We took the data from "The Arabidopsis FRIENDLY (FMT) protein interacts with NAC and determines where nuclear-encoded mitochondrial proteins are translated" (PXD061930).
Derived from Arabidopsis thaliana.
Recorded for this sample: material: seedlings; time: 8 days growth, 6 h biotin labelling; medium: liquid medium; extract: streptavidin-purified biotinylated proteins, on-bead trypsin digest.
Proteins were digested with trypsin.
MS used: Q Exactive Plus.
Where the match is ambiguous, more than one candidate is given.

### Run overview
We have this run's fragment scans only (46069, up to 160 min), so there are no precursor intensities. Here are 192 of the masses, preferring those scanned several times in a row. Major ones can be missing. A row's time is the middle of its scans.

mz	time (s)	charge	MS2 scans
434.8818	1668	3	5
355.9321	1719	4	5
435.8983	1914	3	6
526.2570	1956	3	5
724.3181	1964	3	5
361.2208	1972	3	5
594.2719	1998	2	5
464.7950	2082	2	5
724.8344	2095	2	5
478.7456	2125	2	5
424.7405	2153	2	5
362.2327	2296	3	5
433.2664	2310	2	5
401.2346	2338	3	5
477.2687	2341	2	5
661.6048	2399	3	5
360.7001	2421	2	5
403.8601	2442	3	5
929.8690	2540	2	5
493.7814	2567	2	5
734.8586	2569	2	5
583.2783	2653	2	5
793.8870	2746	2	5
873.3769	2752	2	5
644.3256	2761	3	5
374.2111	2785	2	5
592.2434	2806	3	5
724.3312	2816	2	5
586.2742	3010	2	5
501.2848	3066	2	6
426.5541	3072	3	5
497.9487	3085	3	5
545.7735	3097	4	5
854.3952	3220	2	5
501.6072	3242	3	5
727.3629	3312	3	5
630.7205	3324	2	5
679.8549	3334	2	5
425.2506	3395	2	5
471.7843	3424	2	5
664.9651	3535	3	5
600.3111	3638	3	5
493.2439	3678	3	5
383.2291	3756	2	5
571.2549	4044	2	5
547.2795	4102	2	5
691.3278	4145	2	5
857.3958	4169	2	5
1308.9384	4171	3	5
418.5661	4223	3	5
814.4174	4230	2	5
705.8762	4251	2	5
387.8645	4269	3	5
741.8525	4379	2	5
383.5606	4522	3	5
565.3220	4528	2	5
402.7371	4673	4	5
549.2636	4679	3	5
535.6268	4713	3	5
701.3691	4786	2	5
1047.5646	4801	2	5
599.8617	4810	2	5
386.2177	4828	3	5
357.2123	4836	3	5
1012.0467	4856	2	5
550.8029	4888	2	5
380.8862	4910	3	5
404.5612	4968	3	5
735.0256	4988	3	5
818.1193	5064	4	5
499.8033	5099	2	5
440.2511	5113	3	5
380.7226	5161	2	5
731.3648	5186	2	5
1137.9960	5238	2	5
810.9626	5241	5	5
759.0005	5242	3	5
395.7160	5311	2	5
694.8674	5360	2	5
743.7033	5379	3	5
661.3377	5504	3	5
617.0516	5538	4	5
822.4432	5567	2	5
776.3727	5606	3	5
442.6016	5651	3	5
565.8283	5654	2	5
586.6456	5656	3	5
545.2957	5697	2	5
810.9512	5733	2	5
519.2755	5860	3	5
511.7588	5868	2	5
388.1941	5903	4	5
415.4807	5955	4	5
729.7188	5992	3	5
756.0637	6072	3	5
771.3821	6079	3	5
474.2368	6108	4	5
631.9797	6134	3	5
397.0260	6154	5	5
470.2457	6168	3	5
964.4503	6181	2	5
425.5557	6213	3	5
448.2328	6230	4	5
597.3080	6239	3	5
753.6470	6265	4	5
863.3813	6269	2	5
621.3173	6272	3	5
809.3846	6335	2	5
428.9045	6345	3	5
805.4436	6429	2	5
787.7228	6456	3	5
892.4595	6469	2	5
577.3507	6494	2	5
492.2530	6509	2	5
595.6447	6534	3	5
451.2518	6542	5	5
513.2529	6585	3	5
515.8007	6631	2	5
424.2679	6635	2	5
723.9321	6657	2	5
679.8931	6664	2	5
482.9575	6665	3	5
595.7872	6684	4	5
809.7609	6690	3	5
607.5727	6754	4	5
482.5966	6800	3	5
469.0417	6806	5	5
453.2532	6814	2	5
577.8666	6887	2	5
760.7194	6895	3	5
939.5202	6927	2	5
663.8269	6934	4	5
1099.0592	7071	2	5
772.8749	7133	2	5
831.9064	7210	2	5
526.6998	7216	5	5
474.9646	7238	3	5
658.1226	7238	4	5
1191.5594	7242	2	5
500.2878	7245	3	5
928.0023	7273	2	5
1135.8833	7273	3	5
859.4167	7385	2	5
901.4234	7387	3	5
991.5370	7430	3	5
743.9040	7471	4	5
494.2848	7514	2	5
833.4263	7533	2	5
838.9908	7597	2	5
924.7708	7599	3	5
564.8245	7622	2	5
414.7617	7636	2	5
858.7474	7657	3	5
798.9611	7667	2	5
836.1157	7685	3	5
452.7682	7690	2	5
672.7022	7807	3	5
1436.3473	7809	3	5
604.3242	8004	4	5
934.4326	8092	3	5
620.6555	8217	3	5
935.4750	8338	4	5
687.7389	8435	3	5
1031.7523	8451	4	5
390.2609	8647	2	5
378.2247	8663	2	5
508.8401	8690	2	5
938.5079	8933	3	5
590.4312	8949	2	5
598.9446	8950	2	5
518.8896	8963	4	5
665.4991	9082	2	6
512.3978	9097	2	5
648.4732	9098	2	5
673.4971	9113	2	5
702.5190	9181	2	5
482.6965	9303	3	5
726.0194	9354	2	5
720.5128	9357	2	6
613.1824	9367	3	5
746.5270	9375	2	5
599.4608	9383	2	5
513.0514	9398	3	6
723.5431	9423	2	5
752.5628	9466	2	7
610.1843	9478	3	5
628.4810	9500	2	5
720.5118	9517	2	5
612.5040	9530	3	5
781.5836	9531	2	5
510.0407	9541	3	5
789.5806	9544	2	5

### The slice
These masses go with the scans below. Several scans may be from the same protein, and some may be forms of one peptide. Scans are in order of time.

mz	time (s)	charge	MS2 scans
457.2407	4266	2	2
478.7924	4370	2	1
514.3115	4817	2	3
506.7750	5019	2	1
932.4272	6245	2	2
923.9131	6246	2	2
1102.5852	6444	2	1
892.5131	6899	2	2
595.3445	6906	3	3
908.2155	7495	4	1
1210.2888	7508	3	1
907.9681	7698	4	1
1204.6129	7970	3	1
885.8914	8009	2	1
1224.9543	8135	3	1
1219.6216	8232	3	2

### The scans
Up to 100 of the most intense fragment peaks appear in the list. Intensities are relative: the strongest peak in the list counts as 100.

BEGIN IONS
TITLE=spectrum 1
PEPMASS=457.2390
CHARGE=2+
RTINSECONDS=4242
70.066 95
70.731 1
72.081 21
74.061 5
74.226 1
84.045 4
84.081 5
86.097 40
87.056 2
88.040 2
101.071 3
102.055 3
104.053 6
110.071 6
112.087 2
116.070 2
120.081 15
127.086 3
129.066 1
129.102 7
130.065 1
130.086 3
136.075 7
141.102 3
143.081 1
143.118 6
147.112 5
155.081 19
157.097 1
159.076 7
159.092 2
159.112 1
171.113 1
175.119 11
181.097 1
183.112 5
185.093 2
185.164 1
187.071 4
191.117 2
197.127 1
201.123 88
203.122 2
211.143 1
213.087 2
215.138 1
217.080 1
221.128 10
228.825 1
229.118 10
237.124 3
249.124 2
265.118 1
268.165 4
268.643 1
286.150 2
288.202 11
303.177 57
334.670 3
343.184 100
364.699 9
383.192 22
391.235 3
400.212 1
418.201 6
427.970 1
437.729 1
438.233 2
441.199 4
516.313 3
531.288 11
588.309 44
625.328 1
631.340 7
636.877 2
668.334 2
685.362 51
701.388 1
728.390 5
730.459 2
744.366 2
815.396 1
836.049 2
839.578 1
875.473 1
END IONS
Possible identities: {"DLPGLDQR": "99%"}
Peaks accounted for: 70.07 [imm P] | 84.05 [imm Q-NH3] | 86.10 [imm L/I] | 88.04 [a1+] | 101.07 [imm Q] | 112.09 [imm R-NH3] | 127.09 [int. PG-CO] | 143.12 [int. GL-CO] | 155.08 [int. PG] | 171.11 [int. GL] | 175.12 [y1+] | 201.12 [a2+] | 211.14 [int. LP] | 229.12 [b2+] | 268.17 [int. LPG] | 286.15 [y2-NH3+] | 303.18 [y2+] | 334.67 [y6-NH3++] | 343.18 [y6++] | 383.19 [b4+] | 418.20 [y3+] | 531.29 [y4+] | 588.31 [y5+] | 668.33 [y6-NH3+] | 685.36 [y6+]

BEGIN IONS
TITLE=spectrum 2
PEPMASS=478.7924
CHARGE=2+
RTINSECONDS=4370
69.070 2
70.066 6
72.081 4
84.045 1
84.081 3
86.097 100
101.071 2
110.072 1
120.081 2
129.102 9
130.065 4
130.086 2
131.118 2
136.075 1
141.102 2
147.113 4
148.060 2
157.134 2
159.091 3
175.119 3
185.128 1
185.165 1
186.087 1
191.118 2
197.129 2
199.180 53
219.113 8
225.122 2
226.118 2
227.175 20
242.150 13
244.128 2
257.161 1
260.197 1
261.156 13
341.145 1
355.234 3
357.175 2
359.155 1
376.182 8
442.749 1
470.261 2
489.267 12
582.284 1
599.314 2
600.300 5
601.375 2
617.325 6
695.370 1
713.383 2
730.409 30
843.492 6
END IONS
Possible identities: {"IILQIDNK": "99%"}
Peaks accounted for: 84.05 [imm Q-NH3] | 84.08 [imm K-NH3] | 86.10 [imm L/I] | 101.07 [imm Q] | 129.10 [y1-H2O+] | 130.09 [y1-NH3+] | 147.11 [y1+] | 199.18 [a2+] | 227.18 [b2+] | 242.15 [int. LQ] | 244.13 [y2-NH3+] | 261.16 [y2+] | 355.23 [int. ILQ] | 357.18 [int. QID] | 359.16 [y3-NH3+] | 376.18 [y3+] | 470.26 [int. LQID] | 489.27 [y4+] | 599.31 [y5-H2O+] | 600.30 [y5-NH3+] | 617.33 [y5+] | 713.38 [y6-NH3+] | 730.41 [y6+] | 843.49 [y7+]

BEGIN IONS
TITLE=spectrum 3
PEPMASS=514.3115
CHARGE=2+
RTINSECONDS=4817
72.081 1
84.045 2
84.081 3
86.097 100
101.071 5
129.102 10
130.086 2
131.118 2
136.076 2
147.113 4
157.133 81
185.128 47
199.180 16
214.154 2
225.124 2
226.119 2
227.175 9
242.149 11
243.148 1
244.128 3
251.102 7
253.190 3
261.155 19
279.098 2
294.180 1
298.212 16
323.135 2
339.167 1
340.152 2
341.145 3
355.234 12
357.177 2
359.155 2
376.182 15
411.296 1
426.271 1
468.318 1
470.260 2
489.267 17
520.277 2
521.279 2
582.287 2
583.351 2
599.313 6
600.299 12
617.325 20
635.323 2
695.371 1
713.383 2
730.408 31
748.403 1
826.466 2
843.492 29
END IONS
Compared with scan 2, this peptide measures about 71.04 Da heavier. Recurring here: scan 2's y1+, y2+, y3+, y4+, y5+, y6+ and y7+. Moved by the same mass: that scan's b2+ to 298.21 (b3+ here).
Possible identities: {"AIILQIDNK": "99%"}
Peaks accounted for: 84.05 [imm Q-NH3] | 84.08 [imm K-NH3] | 86.10 [imm L/I] | 101.07 [imm Q] | 129.10 [y1-H2O+] | 130.09 [y1-NH3+] | 147.11 [y1+] | 157.13 [a2+] | 185.13 [b2+] | 199.18 [int. II-CO] | 214.15 [int. LQ-CO] | 227.18 [int. II] | 242.15 [int. LQ] | 244.13 [y2-NH3+] | 261.16 [y2+] | 298.21 [b3+] | 355.23 [int. ILQ] | 357.18 [int. QID] | 359.16 [y3-NH3+] | 376.18 [y3+] | 411.30 [b4+] | 468.32 [int. IILQ] | 470.26 [int. LQID] | 489.27 [y4+] | 599.31 [y5-H2O+] | 600.30 [y5-NH3+] | 617.33 [y5+] | 713.38 [y6-NH3+] | 730.41 [y6+] | 826.47 [y7-NH3+] | 843.49 [y7+]

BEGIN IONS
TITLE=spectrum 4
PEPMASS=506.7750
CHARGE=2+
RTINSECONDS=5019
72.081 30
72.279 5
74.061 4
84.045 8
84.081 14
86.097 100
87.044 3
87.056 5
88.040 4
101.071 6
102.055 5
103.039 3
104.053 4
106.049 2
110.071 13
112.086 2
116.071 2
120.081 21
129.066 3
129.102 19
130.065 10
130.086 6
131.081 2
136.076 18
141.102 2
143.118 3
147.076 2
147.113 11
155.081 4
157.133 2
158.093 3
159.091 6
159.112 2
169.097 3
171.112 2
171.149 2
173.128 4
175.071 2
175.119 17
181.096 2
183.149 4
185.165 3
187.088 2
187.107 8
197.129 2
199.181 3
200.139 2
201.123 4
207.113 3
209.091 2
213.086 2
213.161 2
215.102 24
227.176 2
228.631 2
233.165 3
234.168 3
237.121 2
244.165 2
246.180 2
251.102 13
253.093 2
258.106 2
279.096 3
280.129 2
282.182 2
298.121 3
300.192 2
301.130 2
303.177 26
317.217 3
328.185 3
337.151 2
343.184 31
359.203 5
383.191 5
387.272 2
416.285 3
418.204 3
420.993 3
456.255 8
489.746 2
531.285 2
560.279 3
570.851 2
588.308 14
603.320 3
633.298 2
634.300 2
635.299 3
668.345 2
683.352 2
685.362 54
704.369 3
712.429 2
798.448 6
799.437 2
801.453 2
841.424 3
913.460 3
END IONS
Relative to scan 1, this peptide measures about 99.07 Da heavier. Recurring here: scan 1's y1+, y2+, y3+, y4+, y5+, y6+ and y6++. Moved by the same mass: scan 1's b2+ to 328.19 (b3+ here).
Possible identities: {"VDLPGLDQR": "99%"}
Peaks accounted for: 72.08 [imm V] | 84.05 [imm Q-NH3] | 86.10 [imm L/I] | 88.04 [imm D] | 101.07 [imm Q] | 112.09 [imm R-NH3] | 143.12 [int. GL-CO] | 155.08 [int. PG] | 158.09 [y1-NH3+] | 171.11 [int. GL] | 175.12 [y1+] | 187.11 [a2+] | 215.10 [b2+] | 300.19 [a3+] | 303.18 [y2+] | 328.19 [b3+] | 343.18 [y6++] | 383.19 [int. DLPG] | 418.20 [y3+] | 531.29 [y4+] | 588.31 [y5+] | 685.36 [y6+] | 798.45 [y7+]

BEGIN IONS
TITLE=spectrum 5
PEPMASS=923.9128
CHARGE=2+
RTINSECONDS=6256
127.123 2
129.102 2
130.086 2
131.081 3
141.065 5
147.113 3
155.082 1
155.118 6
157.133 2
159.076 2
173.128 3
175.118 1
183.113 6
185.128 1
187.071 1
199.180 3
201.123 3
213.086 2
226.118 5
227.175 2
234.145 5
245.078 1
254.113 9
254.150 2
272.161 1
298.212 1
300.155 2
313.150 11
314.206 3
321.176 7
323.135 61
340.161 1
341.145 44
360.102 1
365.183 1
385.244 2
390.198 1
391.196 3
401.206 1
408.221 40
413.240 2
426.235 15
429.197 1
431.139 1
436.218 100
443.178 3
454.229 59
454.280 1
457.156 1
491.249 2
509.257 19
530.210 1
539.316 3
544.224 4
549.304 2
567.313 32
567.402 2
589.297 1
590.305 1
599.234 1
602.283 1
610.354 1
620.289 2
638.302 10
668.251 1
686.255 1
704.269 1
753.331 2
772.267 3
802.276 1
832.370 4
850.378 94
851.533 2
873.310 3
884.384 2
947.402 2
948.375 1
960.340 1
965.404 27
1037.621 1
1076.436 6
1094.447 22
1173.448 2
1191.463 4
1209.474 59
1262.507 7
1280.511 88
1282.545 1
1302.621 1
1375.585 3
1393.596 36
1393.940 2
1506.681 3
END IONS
Possible identities: {"(-17.03)-QAASLLADEDPDETSSSK": "99%"}
Peaks accounted for: 129.10 [y1-H2O+] | 130.09 [y1-NH3+] | 131.08 [int. AS-CO] | 141.07 [int. AS-H2O] | 147.11 [y1+] | 155.08 [a2+] | 157.13 [int. LA-CO] | 159.08 [int. AS] | 173.13 [int. SL-CO] | 183.11 [int. SL-H2O] | 185.13 [int. LA] | 187.07 [int. AD] | 199.18 [int. LL-CO] | 201.12 [int. SL] | 213.09 [int. DP] | 226.12 [a3+] | 227.18 [int. LL] | 234.15 [y2+] | 245.08 [int. DE] | 254.11 [b3+] | 254.15 [int. ASL-H2O] | 272.16 [int. ASL] | 298.21 [int. LLA] | 300.16 [int. LAD] | 313.15 [a4+] | 314.21 [int. SLL] | 321.18 [y3+] | 323.14 [b4-H2O+] | 341.15 [b4+] | 360.10 [int. DED] | 385.24 [int. ASLL] | 390.20 [y4-H2O+] | 413.24 [int. LLAD] | 426.24 [a5+] | 429.20 [int. LADE] | 431.14 [int. ADED] | 436.22 [b5-H2O+] | 443.18 [int. PDET] | 454.23 [b5+] | 457.16 [int. DEDP] | 491.25 [y5-H2O+] | 509.26 [y5+] | 530.21 [int. PDETS] | 539.32 [a6+] | 549.30 [b6-H2O+] | 567.31 [b6+] | 620.29 [y6-H2O+] | 638.30 [y6+] | 753.33 [y7+] | 832.37 [y8-H2O+] | 850.38 [y8+] | 947.40 [y9-H2O+] | 948.38 [y9-NH3+] | 965.40 [y9+] | 1076.44 [y10-H2O+] | 1094.45 [y10+] | 1191.46 [y11-H2O+] | 1209.47 [y11+] | 1262.51 [y12-H2O+] | 1280.51 [y12+] | 1375.59 [y13-H2O+] | 1393.60 [y13+] | 1506.68 [y14+]

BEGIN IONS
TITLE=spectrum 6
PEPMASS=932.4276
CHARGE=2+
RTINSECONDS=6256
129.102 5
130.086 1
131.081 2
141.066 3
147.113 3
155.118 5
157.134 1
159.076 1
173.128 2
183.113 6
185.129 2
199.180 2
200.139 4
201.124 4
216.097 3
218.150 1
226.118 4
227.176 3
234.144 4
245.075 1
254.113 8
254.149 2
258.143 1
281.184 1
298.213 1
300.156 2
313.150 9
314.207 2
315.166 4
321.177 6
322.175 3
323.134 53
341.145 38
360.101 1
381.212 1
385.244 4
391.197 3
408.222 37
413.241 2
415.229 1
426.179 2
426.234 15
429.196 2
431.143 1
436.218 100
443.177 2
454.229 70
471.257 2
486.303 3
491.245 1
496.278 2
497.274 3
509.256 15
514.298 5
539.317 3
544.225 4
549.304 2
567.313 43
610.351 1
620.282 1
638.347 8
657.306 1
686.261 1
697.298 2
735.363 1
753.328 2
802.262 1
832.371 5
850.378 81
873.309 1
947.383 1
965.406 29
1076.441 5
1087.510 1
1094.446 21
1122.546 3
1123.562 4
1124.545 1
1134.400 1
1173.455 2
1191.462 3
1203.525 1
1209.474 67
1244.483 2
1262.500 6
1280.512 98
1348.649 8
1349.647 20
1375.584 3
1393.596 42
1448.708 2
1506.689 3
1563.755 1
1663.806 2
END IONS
Against scan 5, the neutral mass is about 17.03 Da heavier. Shared peaks include that scan's y7+, y8+, y9+, y10+, y11+, y12+, y13+ and y14+. Shifted by that mass: scan 5's b5+ to 471.26.
Possible identities: {"QAASLLADEDPDETSSSK": "99%"}
Peaks accounted for: 129.10 [y1-H2O+] | 130.09 [y1-NH3+] | 131.08 [int. AS-CO] | 141.07 [int. AS-H2O] | 147.11 [y1+] | 157.13 [int. LA-CO] | 159.08 [int. AS] | 173.13 [int. SL-CO] | 183.11 [int. SL-H2O] | 185.13 [int. LA] | 199.18 [int. LL-CO] | 201.12 [int. SL] | 227.18 [int. LL] | 234.14 [y2+] | 245.08 [int. DE] | 254.11 [b3-NH3+] | 298.21 [int. LLA] | 300.16 [int. LAD] | 314.21 [int. SLL] | 321.18 [y3+] | 341.15 [b4-NH3+] | 360.10 [int. DED] | 385.24 [int. ASLL] | 413.24 [int. LLAD] | 429.20 [int. LADE] | 431.14 [int. ADED] | 443.18 [int. PDET] | 454.23 [b5-NH3+] | 471.26 [b5+] | 491.25 [y5-H2O+] | 509.26 [y5+] | 567.31 [b6-NH3+] | 620.28 [y6-H2O+] | 638.35 [b7-NH3+] | 697.30 [y13++] | 753.33 [y7+] | 832.37 [y8-H2O+] | 850.38 [y8+] | 965.41 [y9+] | 1076.44 [y10-H2O+] | 1094.45 [y10+] | 1191.46 [y11-H2O+] | 1209.47 [y11+] | 1262.50 [y12-H2O+] | 1280.51 [y12+] | 1375.58 [y13-H2O+] | 1393.60 [y13+] | 1506.69 [y14+]
Probable co-eluting peptide: AKTNVPEPAELSEFMAK, charge 2, m/z 931.47; its peaks: 200.14 [b2+] | 218.15 [y2+] | 415.23 [b4+] | 514.30 [b5+] | 1122.55 [y10+] | 1348.65 [y12+]

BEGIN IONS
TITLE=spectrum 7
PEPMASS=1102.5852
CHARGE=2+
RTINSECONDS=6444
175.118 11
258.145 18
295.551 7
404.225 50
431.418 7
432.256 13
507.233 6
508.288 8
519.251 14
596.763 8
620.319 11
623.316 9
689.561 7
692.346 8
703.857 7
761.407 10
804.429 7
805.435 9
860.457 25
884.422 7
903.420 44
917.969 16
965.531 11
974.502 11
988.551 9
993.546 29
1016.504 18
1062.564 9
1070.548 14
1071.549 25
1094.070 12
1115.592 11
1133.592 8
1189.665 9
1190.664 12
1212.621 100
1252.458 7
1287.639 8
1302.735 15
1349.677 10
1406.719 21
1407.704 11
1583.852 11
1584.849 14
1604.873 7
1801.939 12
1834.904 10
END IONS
Possible identities: {"SAVLNSLIGHPVLPTGEN(+0.98)GATR": "90%"}
Peaks accounted for: 175.12 [y1+] | 258.15 [b3+] | 404.23 [y4+] | 519.25 [y5+] | 703.86 [y14++] | 860.46 [y17++] | 903.42 [y9+] | 1016.50 [y10+] | 1094.07 [parent-NH3++] | 1212.62 [y12+] | 1349.68 [y13+] | 1406.72 [y14+]

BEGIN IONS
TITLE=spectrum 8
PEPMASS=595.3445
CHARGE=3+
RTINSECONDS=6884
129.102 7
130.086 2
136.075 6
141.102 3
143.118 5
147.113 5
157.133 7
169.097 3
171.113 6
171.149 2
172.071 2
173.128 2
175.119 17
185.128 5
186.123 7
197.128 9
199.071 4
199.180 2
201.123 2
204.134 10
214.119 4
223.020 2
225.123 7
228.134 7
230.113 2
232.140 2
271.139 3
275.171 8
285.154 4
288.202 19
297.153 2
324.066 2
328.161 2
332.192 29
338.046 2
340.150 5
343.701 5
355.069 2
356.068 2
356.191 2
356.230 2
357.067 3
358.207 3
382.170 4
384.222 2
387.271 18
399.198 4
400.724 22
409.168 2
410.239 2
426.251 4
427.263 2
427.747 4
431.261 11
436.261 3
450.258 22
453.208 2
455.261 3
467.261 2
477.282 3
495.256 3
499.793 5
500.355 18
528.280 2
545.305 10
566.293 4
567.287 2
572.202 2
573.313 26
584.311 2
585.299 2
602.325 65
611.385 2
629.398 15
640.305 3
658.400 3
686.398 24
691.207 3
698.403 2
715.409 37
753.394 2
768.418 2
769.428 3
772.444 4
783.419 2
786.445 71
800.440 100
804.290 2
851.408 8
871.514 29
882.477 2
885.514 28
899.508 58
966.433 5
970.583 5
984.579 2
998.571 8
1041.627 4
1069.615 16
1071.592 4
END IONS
Possible identities: {"RPATFLNVVALGNVGAGK": "99%"}
Peaks accounted for: 129.10 [y1-H2O+] | 130.09 [y1-NH3+] | 141.10 [int. PA-CO] | 143.12 [int. VA-CO] | 147.11 [y1+] | 157.13 [int. AL-CO] | 169.10 [int. PA] | 171.11 [int. VA] | 172.07 [int. GN] | 185.13 [int. AL] | 186.12 [y2-H2O+] | 204.13 [y2+] | 214.12 [int. NV] | 228.13 [int. LN] | 271.14 [int. GNV] | 275.17 [y3+] | 285.15 [int. LGN] | 328.16 [int. GNVG] | 332.19 [y4+] | 343.70 [b6++] | 356.19 [int. ALGN] | 358.21 [y8++] | 384.22 [int. NVVA] | 400.72 [b7++] | 431.26 [y5+] | 450.26 [b8++] | 499.79 [b9++] | 528.28 [y6-NH3+] | 545.31 [y6+] | 573.31 [b5+] | 585.30 [y7-NH3+] | 602.33 [y7+] | 658.40 [a6+] | 686.40 [b6+] | 715.41 [y8+] | 772.44 [a7+] | 783.42 [b7-NH3+] | 786.45 [y9+] | 800.44 [b7+] | 871.51 [a8+] | 882.48 [b8-NH3+] | 885.51 [y10+] | 899.51 [b8+] | 970.58 [a9+] | 984.58 [y11+] | 998.57 [b9+] | 1069.62 [b10+]

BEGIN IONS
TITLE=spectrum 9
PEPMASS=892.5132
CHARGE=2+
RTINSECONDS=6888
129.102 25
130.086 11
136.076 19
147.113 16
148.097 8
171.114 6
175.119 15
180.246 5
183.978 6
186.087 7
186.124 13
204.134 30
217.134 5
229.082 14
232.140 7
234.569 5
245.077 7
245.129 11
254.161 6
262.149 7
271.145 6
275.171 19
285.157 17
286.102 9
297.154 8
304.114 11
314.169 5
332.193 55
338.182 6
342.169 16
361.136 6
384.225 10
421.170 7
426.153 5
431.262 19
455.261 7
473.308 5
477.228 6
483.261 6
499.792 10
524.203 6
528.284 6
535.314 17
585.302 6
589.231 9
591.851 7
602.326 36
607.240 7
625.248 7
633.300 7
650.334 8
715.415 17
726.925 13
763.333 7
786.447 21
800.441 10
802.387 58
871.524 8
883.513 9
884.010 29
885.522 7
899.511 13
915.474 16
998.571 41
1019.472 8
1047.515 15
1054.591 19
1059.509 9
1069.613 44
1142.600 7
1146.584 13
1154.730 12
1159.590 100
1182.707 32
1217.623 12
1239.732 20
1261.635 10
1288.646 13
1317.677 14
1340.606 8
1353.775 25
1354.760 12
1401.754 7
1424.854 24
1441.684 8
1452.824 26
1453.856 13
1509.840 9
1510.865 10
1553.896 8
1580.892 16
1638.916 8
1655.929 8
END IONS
Same neutral mass as scan 8, at another charge and at about the same time. Recurring here: that scan's y2+, y3+, y4+, y5+, y7+, y8+, y9+ and y10+.
Possible identities: {"RPATFLNVVALGNVGAGK": "99%"}
Peaks accounted for: 129.10 [y1-H2O+] | 130.09 [y1-NH3+] | 147.11 [y1+] | 171.11 [int. VA] | 186.09 [int. GAG] | 186.12 [y2-H2O+] | 204.13 [y2+] | 254.16 [b2+] | 275.17 [y3+] | 285.16 [int. LGN] | 332.19 [y4+] | 384.23 [int. NVVA] | 431.26 [y5+] | 499.79 [b9++] | 528.28 [y6-NH3+] | 535.31 [b10++] | 585.30 [y7-NH3+] | 591.85 [b11++] | 602.33 [y7+] | 715.42 [y8+] | 726.93 [b14++] | 786.45 [y9+] | 800.44 [b7+] | 883.51 [parent-H2O++] | 884.01 [parent-NH3++] | 885.52 [y10+] | 899.51 [b8+] | 998.57 [b9+] | 1069.61 [b10+] | 1182.71 [b11+] | 1239.73 [b12+] | 1353.78 [b13+] | 1452.82 [b14+] | 1509.84 [b15+] | 1580.89 [b16+]

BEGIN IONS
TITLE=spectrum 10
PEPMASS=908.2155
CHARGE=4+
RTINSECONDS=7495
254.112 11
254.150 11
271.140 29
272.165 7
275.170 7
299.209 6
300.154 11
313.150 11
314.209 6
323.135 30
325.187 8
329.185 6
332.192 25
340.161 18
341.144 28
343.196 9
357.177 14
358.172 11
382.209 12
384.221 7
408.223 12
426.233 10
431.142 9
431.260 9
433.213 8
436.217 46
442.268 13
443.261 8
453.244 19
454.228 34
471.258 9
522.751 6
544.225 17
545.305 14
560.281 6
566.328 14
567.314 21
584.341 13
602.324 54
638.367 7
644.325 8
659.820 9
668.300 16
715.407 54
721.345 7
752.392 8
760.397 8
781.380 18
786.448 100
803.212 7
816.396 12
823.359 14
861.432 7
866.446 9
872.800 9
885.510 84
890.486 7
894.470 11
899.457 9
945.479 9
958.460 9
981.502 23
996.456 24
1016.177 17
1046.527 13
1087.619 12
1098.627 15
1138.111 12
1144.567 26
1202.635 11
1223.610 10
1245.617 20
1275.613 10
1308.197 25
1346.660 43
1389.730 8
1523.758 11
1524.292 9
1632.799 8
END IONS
Possible identities: {"QAASLLADEDPDETSSSKR(+0.98)PATFLNVVALGNVGAGK": "40%", "QAASLLADEDPDETSSSKRPATFLNVVALGNVGAGK isolated at M+1": "30%", "QAASLLADEDPDETSSSKRPATFLN(+0.98)VVALGNVGAGK": "15%"}
Peaks accounted for, assuming the first: 254.11 [b3-NH3+] | 271.14 [b3+] | 275.17 [y3+] | 300.15 [int. LAD] | 314.21 [int. SLL] | 332.19 [y4+] | 340.16 [b4-H2O+] | 341.14 [b4-NH3+] | 343.20 [int. AASL] | 358.17 [b4+] | 384.22 [int. NVVA] | 431.14 [int. ADED] | 431.26 [y5+] | 443.26 [y10++] | 453.24 [b5-H2O+] | 454.23 [b5-NH3+] | 471.26 [b5+] | 545.31 [y6+] | 566.33 [b6-H2O+] | 567.31 [b6-NH3+] | 584.34 [b6+] | 602.32 [y7+] | 638.37 [y19+++] | 668.30 [b19+++] | 715.41 [y8+] | 752.39 [b8-H2O+] | 786.45 [y9+] | 872.80 [y26+++] | 885.51 [y10+] | 899.46 [b9+] | 996.46 [b10-H2O+] | 1016.18 [y30+++] | 1087.62 [y22++] | 1098.63 [y12+] | 1138.11 [y23++] | 1202.64 [y24++] | 1523.76 [y30++]

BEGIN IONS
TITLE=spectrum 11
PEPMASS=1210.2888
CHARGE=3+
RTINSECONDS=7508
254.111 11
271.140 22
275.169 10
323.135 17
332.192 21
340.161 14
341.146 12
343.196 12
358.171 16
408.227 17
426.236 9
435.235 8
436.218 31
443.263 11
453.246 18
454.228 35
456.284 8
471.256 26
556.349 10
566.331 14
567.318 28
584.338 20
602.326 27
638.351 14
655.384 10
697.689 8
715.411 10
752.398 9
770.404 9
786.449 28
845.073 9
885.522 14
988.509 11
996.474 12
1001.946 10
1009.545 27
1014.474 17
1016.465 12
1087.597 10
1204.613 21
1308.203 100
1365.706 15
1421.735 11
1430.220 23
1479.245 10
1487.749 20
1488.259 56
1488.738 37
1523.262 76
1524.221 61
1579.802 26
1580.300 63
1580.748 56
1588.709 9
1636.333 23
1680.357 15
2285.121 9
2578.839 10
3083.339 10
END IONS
Against scan 9, this peptide measures about 1844.83 Da heavier. The peaks in common include scan 9's y3+, y4+, y7+, y8+, y9+ and y10+.
Possible identities: {"QAASLLADEDPDETSSSKRPATFLNVVALGNVGAGK": "90%"}
Peaks accounted for: 254.11 [b3-NH3+] | 271.14 [b3+] | 275.17 [y3+] | 332.19 [y4+] | 340.16 [b4-H2O+] | 341.15 [b4-NH3+] | 343.20 [int. AASL] | 358.17 [b4+] | 443.26 [y10++] | 453.25 [b5-H2O+] | 454.23 [b5-NH3+] | 471.26 [b5+] | 556.35 [a6+] | 566.33 [b6-H2O+] | 567.32 [b6-NH3+] | 584.34 [b6+] | 602.33 [y7+] | 638.35 [b7-NH3+] | 655.38 [b7+] | 715.41 [y8+] | 752.40 [b8-H2O+] | 770.40 [b8+] | 786.45 [y9+] | 885.52 [y10+] | 996.47 [b10-H2O+] | 1014.47 [b10+] | 1204.61 [parent-NH3+++] | 1308.20 [y26++] | 1365.71 [y27++] | 1421.74 [y28-NH3++] | 1430.22 [y28++] | 1479.25 [y29-NH3++] | 1487.75 [y29++] | 1488.26 [y29++ isotope] | 1523.26 [y30++] | 1579.80 [y31++] | 1580.30 [y31++ isotope] | 1636.33 [y32++]

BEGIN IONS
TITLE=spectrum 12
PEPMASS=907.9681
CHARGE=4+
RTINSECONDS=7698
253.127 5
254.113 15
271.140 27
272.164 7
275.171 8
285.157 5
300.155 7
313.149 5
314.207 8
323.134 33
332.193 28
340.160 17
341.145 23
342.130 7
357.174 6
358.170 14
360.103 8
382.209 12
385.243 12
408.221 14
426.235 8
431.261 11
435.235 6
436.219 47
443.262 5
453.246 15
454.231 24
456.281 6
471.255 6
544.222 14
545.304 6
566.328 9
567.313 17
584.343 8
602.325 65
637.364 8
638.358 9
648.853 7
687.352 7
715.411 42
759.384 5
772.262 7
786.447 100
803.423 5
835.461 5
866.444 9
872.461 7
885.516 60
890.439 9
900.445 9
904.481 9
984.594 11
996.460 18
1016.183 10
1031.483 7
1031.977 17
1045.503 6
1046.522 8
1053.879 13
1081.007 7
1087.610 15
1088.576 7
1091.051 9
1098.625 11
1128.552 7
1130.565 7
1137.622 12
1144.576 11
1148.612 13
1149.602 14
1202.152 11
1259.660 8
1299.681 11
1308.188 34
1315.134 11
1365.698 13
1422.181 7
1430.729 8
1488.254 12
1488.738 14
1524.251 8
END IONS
Same neutral mass as scan 11, at another charge, but 3 min later. The peaks in common include that scan's y4+, y7+, y8+, y9+, y10+, y10++, y26++ and y27++.
Possible identities: {"QAASLLADEDPDETSSSKRPATFLNVVALGNVGAGK": "99%"}
Peaks accounted for: 253.13 [b3-H2O+] | 254.11 [b3-NH3+] | 271.14 [b3+] | 275.17 [y3+] | 285.16 [int. LGN] | 300.16 [int. LAD] | 314.21 [int. SLL] | 332.19 [y4+] | 340.16 [b4-H2O+] | 341.15 [b4-NH3+] | 342.13 [int. EDP] | 358.17 [b4+] | 360.10 [int. DED] | 385.24 [int. ASLL] | 431.26 [y5+] | 443.26 [y10++] | 453.25 [b5-H2O+] | 454.23 [b5-NH3+] | 471.26 [b5+] | 545.30 [y6+] | 566.33 [b6-H2O+] | 567.31 [b6-NH3+] | 584.34 [b6+] | 602.33 [y7+] | 637.36 [b7-H2O+] | 638.36 [b7-NH3+] | 715.41 [y8+] | 786.45 [y9+] | 872.46 [y26+++] | 885.52 [y10+] | 984.59 [y11+] | 996.46 [b10-H2O+] | 1098.63 [y12+] | 1137.62 [y23++] | 1202.15 [y24++] | 1259.66 [y25++] | 1299.68 [y26-NH3++] | 1308.19 [y26++] | 1365.70 [y27++]

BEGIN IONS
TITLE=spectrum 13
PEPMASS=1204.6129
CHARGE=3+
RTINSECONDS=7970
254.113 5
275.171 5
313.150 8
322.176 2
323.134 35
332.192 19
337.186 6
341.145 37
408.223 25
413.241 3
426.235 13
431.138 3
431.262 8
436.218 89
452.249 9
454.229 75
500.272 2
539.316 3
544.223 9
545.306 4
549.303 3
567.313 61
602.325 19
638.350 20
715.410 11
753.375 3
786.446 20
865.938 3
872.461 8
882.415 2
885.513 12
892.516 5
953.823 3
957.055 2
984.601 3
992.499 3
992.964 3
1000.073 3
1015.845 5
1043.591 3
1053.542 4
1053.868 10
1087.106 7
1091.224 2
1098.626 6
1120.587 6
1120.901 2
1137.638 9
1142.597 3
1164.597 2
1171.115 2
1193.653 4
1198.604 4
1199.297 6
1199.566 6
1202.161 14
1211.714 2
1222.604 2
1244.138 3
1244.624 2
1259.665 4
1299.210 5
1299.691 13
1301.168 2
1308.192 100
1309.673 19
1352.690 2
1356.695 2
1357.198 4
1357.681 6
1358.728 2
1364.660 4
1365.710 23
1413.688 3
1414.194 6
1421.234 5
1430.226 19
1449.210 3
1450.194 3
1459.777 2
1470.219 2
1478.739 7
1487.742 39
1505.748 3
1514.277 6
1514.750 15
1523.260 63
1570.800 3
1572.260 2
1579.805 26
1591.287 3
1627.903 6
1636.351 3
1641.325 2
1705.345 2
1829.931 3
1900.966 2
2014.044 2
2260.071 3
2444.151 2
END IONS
Compared with scan 12, this peptide measures about 17.03 Da lighter. The peaks in common include that scan's y9+, y10+, y12+, y23++, y24++, y25++, y26++ and y27++. Shifted by that mass: that scan's b3+ to 254.11, b4+ to 341.15, b5+ to 454.23, b6+ to 567.31.
Possible identities: {"(-17.03)-QAASLLADEDPDETSSSKRPATFLNVVALGNVGAGK": "99%"}
Peaks accounted for: 254.11 [b3+] | 275.17 [y3+] | 313.15 [a4+] | 323.13 [b4-H2O+] | 332.19 [y4+] | 341.15 [b4+] | 413.24 [int. LLAD] | 426.24 [a5+] | 431.14 [int. ADED] | 431.26 [y5+] | 436.22 [b5-H2O+] | 454.23 [b5+] | 539.32 [a6+] | 545.31 [y6+] | 549.30 [b6-H2O+] | 567.31 [b6+] | 602.33 [y7+] | 638.35 [b7+] | 715.41 [y8+] | 753.38 [b8+] | 786.45 [y9+] | 882.42 [b9+] | 885.51 [y10+] | 892.52 [y18++] | 992.96 [b19++] | 1000.07 [y20++] | 1043.59 [y21++] | 1087.11 [y22++] | 1098.63 [y12+] | 1137.64 [y23++] | 1198.60 [parent-H2O+++] | 1202.16 [y24++] | 1211.71 [y13+] | 1259.67 [y25++] | 1299.69 [y26-NH3++] | 1308.19 [y26++] | 1356.70 [y27-H2O++] | 1357.20 [y27-NH3++] | 1365.71 [y27++] | 1413.69 [b27++] | 1414.19 [b27++ isotope] | 1421.23 [y28-H2O++] | 1430.23 [y28++] | 1449.21 [b28++] | 1478.74 [y29-H2O++] | 1487.74 [y29++] | 1505.75 [b29++] | 1514.75 [y30-NH3++] | 1523.26 [y30++] | 1570.80 [y31-H2O++] | 1579.81 [y31++] | 1591.29 [b31++] | 1627.90 [y17+] | 1636.35 [y32++]

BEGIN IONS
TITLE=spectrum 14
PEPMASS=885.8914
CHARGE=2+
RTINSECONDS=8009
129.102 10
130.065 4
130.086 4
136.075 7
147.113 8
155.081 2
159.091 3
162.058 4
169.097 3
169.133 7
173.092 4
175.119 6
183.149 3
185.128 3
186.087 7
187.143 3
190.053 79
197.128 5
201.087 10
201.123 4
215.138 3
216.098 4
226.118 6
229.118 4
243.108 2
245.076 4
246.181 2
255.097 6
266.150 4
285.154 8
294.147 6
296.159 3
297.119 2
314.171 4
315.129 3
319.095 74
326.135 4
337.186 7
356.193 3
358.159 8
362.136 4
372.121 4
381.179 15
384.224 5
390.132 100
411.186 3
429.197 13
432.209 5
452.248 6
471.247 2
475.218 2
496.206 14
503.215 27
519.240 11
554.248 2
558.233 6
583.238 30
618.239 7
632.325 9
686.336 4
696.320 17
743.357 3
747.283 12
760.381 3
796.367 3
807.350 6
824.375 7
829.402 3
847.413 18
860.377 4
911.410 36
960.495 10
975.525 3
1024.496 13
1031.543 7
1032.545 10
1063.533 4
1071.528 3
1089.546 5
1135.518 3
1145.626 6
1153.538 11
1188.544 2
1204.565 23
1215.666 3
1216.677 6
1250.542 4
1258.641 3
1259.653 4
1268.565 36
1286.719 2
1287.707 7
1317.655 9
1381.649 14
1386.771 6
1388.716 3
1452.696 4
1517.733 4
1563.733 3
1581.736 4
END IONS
Possible identities: {"(+42.01)-M(+15.99)EAIDELSQLSDSM(+15.99)K": "99%"}
Peaks accounted for: 129.10 [y1-H2O+] | 130.09 [y1-NH3+] | 147.11 [y1+] | 162.06 [a1+] | 173.09 [int. EA-CO] | 185.13 [int. AI] | 190.05 [b1+] | 201.09 [int. EA] | 201.12 [int. LS] | 216.10 [int. SQ] | 229.12 [int. ID] | 245.08 [int. DE] | 255.10 [b2-CH4SO+] | 294.15 [y2+] | 296.16 [int. EAI-H2O] | 314.17 [int. EAI] | 319.10 [b2+] | 326.14 [b3-CH4SO+] | 358.16 [int. IDE] | 362.14 [a3+] | 372.12 [b3-H2O+] | 381.18 [y3+] | 390.13 [b3+] | 429.20 [int. EAID] | 432.21 [y4-CH4SO+] | 471.25 [int. IDEL] | 475.22 [a4+] | 496.21 [y4+] | 503.22 [b4+] | 519.24 [y5-CH4SO+] | 554.25 [b5-CH4SO+] | 583.24 [y5+] | 618.24 [b5+] | 632.33 [y6-CH4SO+] | 696.32 [y6+] | 747.28 [b6+] | 760.38 [y7-CH4SO+] | 796.37 [b7-CH4SO+] | 807.35 [y7-NH3+] | 824.38 [y7+] | 847.41 [y8-CH4SO+] | 860.38 [b7+] | 911.41 [y8+] | 960.50 [y9-CH4SO+] | 1024.50 [y9+] | 1089.55 [y10-CH4SO+] | 1135.52 [y10-H2O+] | 1153.54 [y10+] | 1188.54 [b10+] | 1204.57 [y11-CH4SO+] | 1250.54 [y11-H2O+] | 1268.57 [y11+] | 1317.66 [y12-CH4SO+] | 1381.65 [y12+] | 1452.70 [y13+] | 1517.73 [y14-CH4SO+] | 1581.74 [y14+]

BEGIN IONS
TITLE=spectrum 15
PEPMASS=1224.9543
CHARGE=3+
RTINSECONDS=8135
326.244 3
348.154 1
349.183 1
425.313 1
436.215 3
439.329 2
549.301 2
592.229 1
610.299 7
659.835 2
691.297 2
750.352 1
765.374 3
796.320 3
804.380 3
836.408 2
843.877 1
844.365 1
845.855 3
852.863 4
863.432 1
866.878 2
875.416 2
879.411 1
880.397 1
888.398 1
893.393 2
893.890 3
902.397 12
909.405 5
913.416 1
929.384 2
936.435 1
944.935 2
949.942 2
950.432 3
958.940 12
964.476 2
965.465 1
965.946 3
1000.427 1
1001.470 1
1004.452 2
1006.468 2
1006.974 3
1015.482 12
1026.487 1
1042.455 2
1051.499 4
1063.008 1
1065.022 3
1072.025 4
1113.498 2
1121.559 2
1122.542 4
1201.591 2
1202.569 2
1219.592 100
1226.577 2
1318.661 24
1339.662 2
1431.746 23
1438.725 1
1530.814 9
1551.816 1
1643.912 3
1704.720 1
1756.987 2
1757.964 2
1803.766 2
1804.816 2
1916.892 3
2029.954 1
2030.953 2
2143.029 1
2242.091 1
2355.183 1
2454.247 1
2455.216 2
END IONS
Possible identities: {"IVDESM(+15.99)IAEYAQHNDAILLVIVPASQASEISSSR": "99%"}
Peaks accounted for: 326.24 [int. LLV] | 349.18 [y3+] | 425.31 [int. LVIV] | 436.22 [y4+] | 439.33 [int. ILLV] | 549.30 [y5+] | 610.30 [y12++] | 659.84 [y13++] | 691.30 [b6+] | 765.37 [y7+] | 804.38 [b7+] | 836.41 [y8+] | 866.88 [b15++] | 875.42 [b8+] | 893.39 [b16-H2O++] | 893.89 [b16-NH3++] | 902.40 [b16++] | 949.94 [b17-H2O++] | 950.43 [b17-NH3++] | 958.94 [b17++] | 964.48 [y9+] | 1004.45 [b9+] | 1006.47 [b18-H2O++] | 1006.97 [b18-NH3++] | 1015.48 [b18++] | 1051.50 [y10+] | 1063.01 [b19-H2O++] | 1072.03 [b19++] | 1121.56 [b20++] | 1122.54 [y11+] | 1201.59 [y12-H2O+] | 1202.57 [y12-NH3+] | 1219.59 [y12+] | 1318.66 [y13+] | 1431.75 [y14+] | 1530.81 [y15+] | 1643.91 [y16+] | 1756.99 [y17+] | 1803.77 [b16+] | 1916.89 [b17+] | 2029.95 [b18+] | 2030.95 [b18+ isotope] | 2143.03 [b19+] | 2242.09 [b20+] | 2355.18 [b21+] | 2454.25 [b22+]

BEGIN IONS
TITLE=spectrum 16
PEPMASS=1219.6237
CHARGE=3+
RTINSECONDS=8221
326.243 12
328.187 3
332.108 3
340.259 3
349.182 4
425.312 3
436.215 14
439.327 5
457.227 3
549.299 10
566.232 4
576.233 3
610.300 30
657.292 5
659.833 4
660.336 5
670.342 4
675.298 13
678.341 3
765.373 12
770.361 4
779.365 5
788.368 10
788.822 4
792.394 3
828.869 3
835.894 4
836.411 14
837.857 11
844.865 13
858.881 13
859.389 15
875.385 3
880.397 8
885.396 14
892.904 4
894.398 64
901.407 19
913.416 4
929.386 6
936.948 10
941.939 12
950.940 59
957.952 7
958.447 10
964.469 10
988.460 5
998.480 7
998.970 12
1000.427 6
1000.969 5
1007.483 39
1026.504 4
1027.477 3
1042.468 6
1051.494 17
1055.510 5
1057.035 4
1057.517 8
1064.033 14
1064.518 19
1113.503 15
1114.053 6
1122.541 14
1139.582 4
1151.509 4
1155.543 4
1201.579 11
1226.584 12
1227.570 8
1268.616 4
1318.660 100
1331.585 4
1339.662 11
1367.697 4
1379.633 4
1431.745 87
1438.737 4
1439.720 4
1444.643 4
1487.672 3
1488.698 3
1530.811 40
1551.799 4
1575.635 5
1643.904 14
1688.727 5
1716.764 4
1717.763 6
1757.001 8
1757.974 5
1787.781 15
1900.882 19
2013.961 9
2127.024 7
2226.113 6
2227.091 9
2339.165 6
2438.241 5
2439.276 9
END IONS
Relative to scan 15, this peptide measures about 15.99 Da lighter. Recurring here: that scan's y10+, y11+, y12++, y13+, y13++, y14+, y15+ and y16+. Moved by the same mass, divided by the ion's charge: scan 15's b6+ to 675.30, b9+ to 988.46, b15++ to 858.88, b16+ to 1787.78, b16++ to 894.40.
Possible identities: {"IVDESMIAEYAQHNDAILLVIVPASQASEISSSR": "99%"}
Peaks accounted for: 326.24 [int. LLV] | 328.19 [b3+] | 332.11 [int. DES] | 340.26 [int. ILL] | 349.18 [y3+] | 425.31 [int. LVIV] | 436.22 [y4+] | 439.33 [int. ILLV] | 457.23 [b4+] | 549.30 [y5+] | 610.30 [y12++] | 657.29 [b6-H2O+] | 659.83 [y13++] | 660.34 [y6-H2O+] | 675.30 [b6+] | 678.34 [y6+] | 765.37 [y7+] | 836.41 [y8+] | 858.88 [b15++] | 859.39 [b15++ isotope] | 885.40 [b16-H2O++] | 894.40 [b16++] | 941.94 [b17-H2O++] | 950.94 [b17++] | 964.47 [y9+] | 988.46 [b9+] | 998.48 [b18-H2O++] | 998.97 [b18-NH3++] | 1007.48 [b18++] | 1051.49 [y10+] | 1055.51 [b19-NH3++] | 1064.03 [b19++] | 1122.54 [y11+] | 1201.58 [y12-H2O+] | 1318.66 [y13+] | 1431.75 [y14+] | 1487.67 [b13+] | 1530.81 [y15+] | 1643.90 [y16+] | 1716.76 [b15+] | 1717.76 [b15+ isotope] | 1787.78 [b16+] | 1900.88 [b17+] | 2013.96 [b18+] | 2127.02 [b19+] | 2226.11 [b20+] | 2438.24 [b22+]

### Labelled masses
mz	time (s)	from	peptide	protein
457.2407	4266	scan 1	DLPGLDQR	DRP2A (or a close relative)
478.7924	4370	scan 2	IILQIDNK	DRP2A (or a close relative)
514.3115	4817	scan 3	AIILQIDNK	DRP2A (or a close relative)
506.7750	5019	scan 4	VDLPGLDQR	DRP2A
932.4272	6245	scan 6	QAASLLADEDPDETSSSK	DRP2A
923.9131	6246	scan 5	(-17.03)-QAASLLADEDPDETSSSK	DRP2A
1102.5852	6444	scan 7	SAVLNSLIGHPVLPTGEN(+0.98)GATR	DRP2A (or a close relative)
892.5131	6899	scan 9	RPATFLNVVALGNVGAGK	DRP2A
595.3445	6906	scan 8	RPATFLNVVALGNVGAGK	DRP2A
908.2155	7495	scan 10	QAASLLADEDPDETSSSKR(+0.98)PATFLNVVALGNVGAGK (modification uncertain)	DRP2A
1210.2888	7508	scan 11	QAASLLADEDPDETSSSKRPATFLNVVALGNVGAGK	DRP2A
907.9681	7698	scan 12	QAASLLADEDPDETSSSKRPATFLNVVALGNVGAGK	DRP2A
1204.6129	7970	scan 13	(-17.03)-QAASLLADEDPDETSSSKRPATFLNVVALGNVGAGK	DRP2A
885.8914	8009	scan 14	(+42.01)-M(+15.99)EAIDELSQLSDSM(+15.99)K	DRP2A
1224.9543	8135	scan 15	IVDESM(+15.99)IAEYAQHNDAILLVIVPASQASEISSSR	DRP2A
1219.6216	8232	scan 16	IVDESMIAEYAQHNDAILLVIVPASQASEISSSR	DRP2A

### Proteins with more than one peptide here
- Scans 1, 2, 3, 4, 5, 6, 7, 8, 9, 10, 11, 12, 13, 14, 15 and 16: 10 peptides of Dynamin-2A (DRP2A, Q9SE83). These scans cover residues 1-73, 90-98 and 142-184 of its 914 residues. 4 of the peptides could also come from a close relative.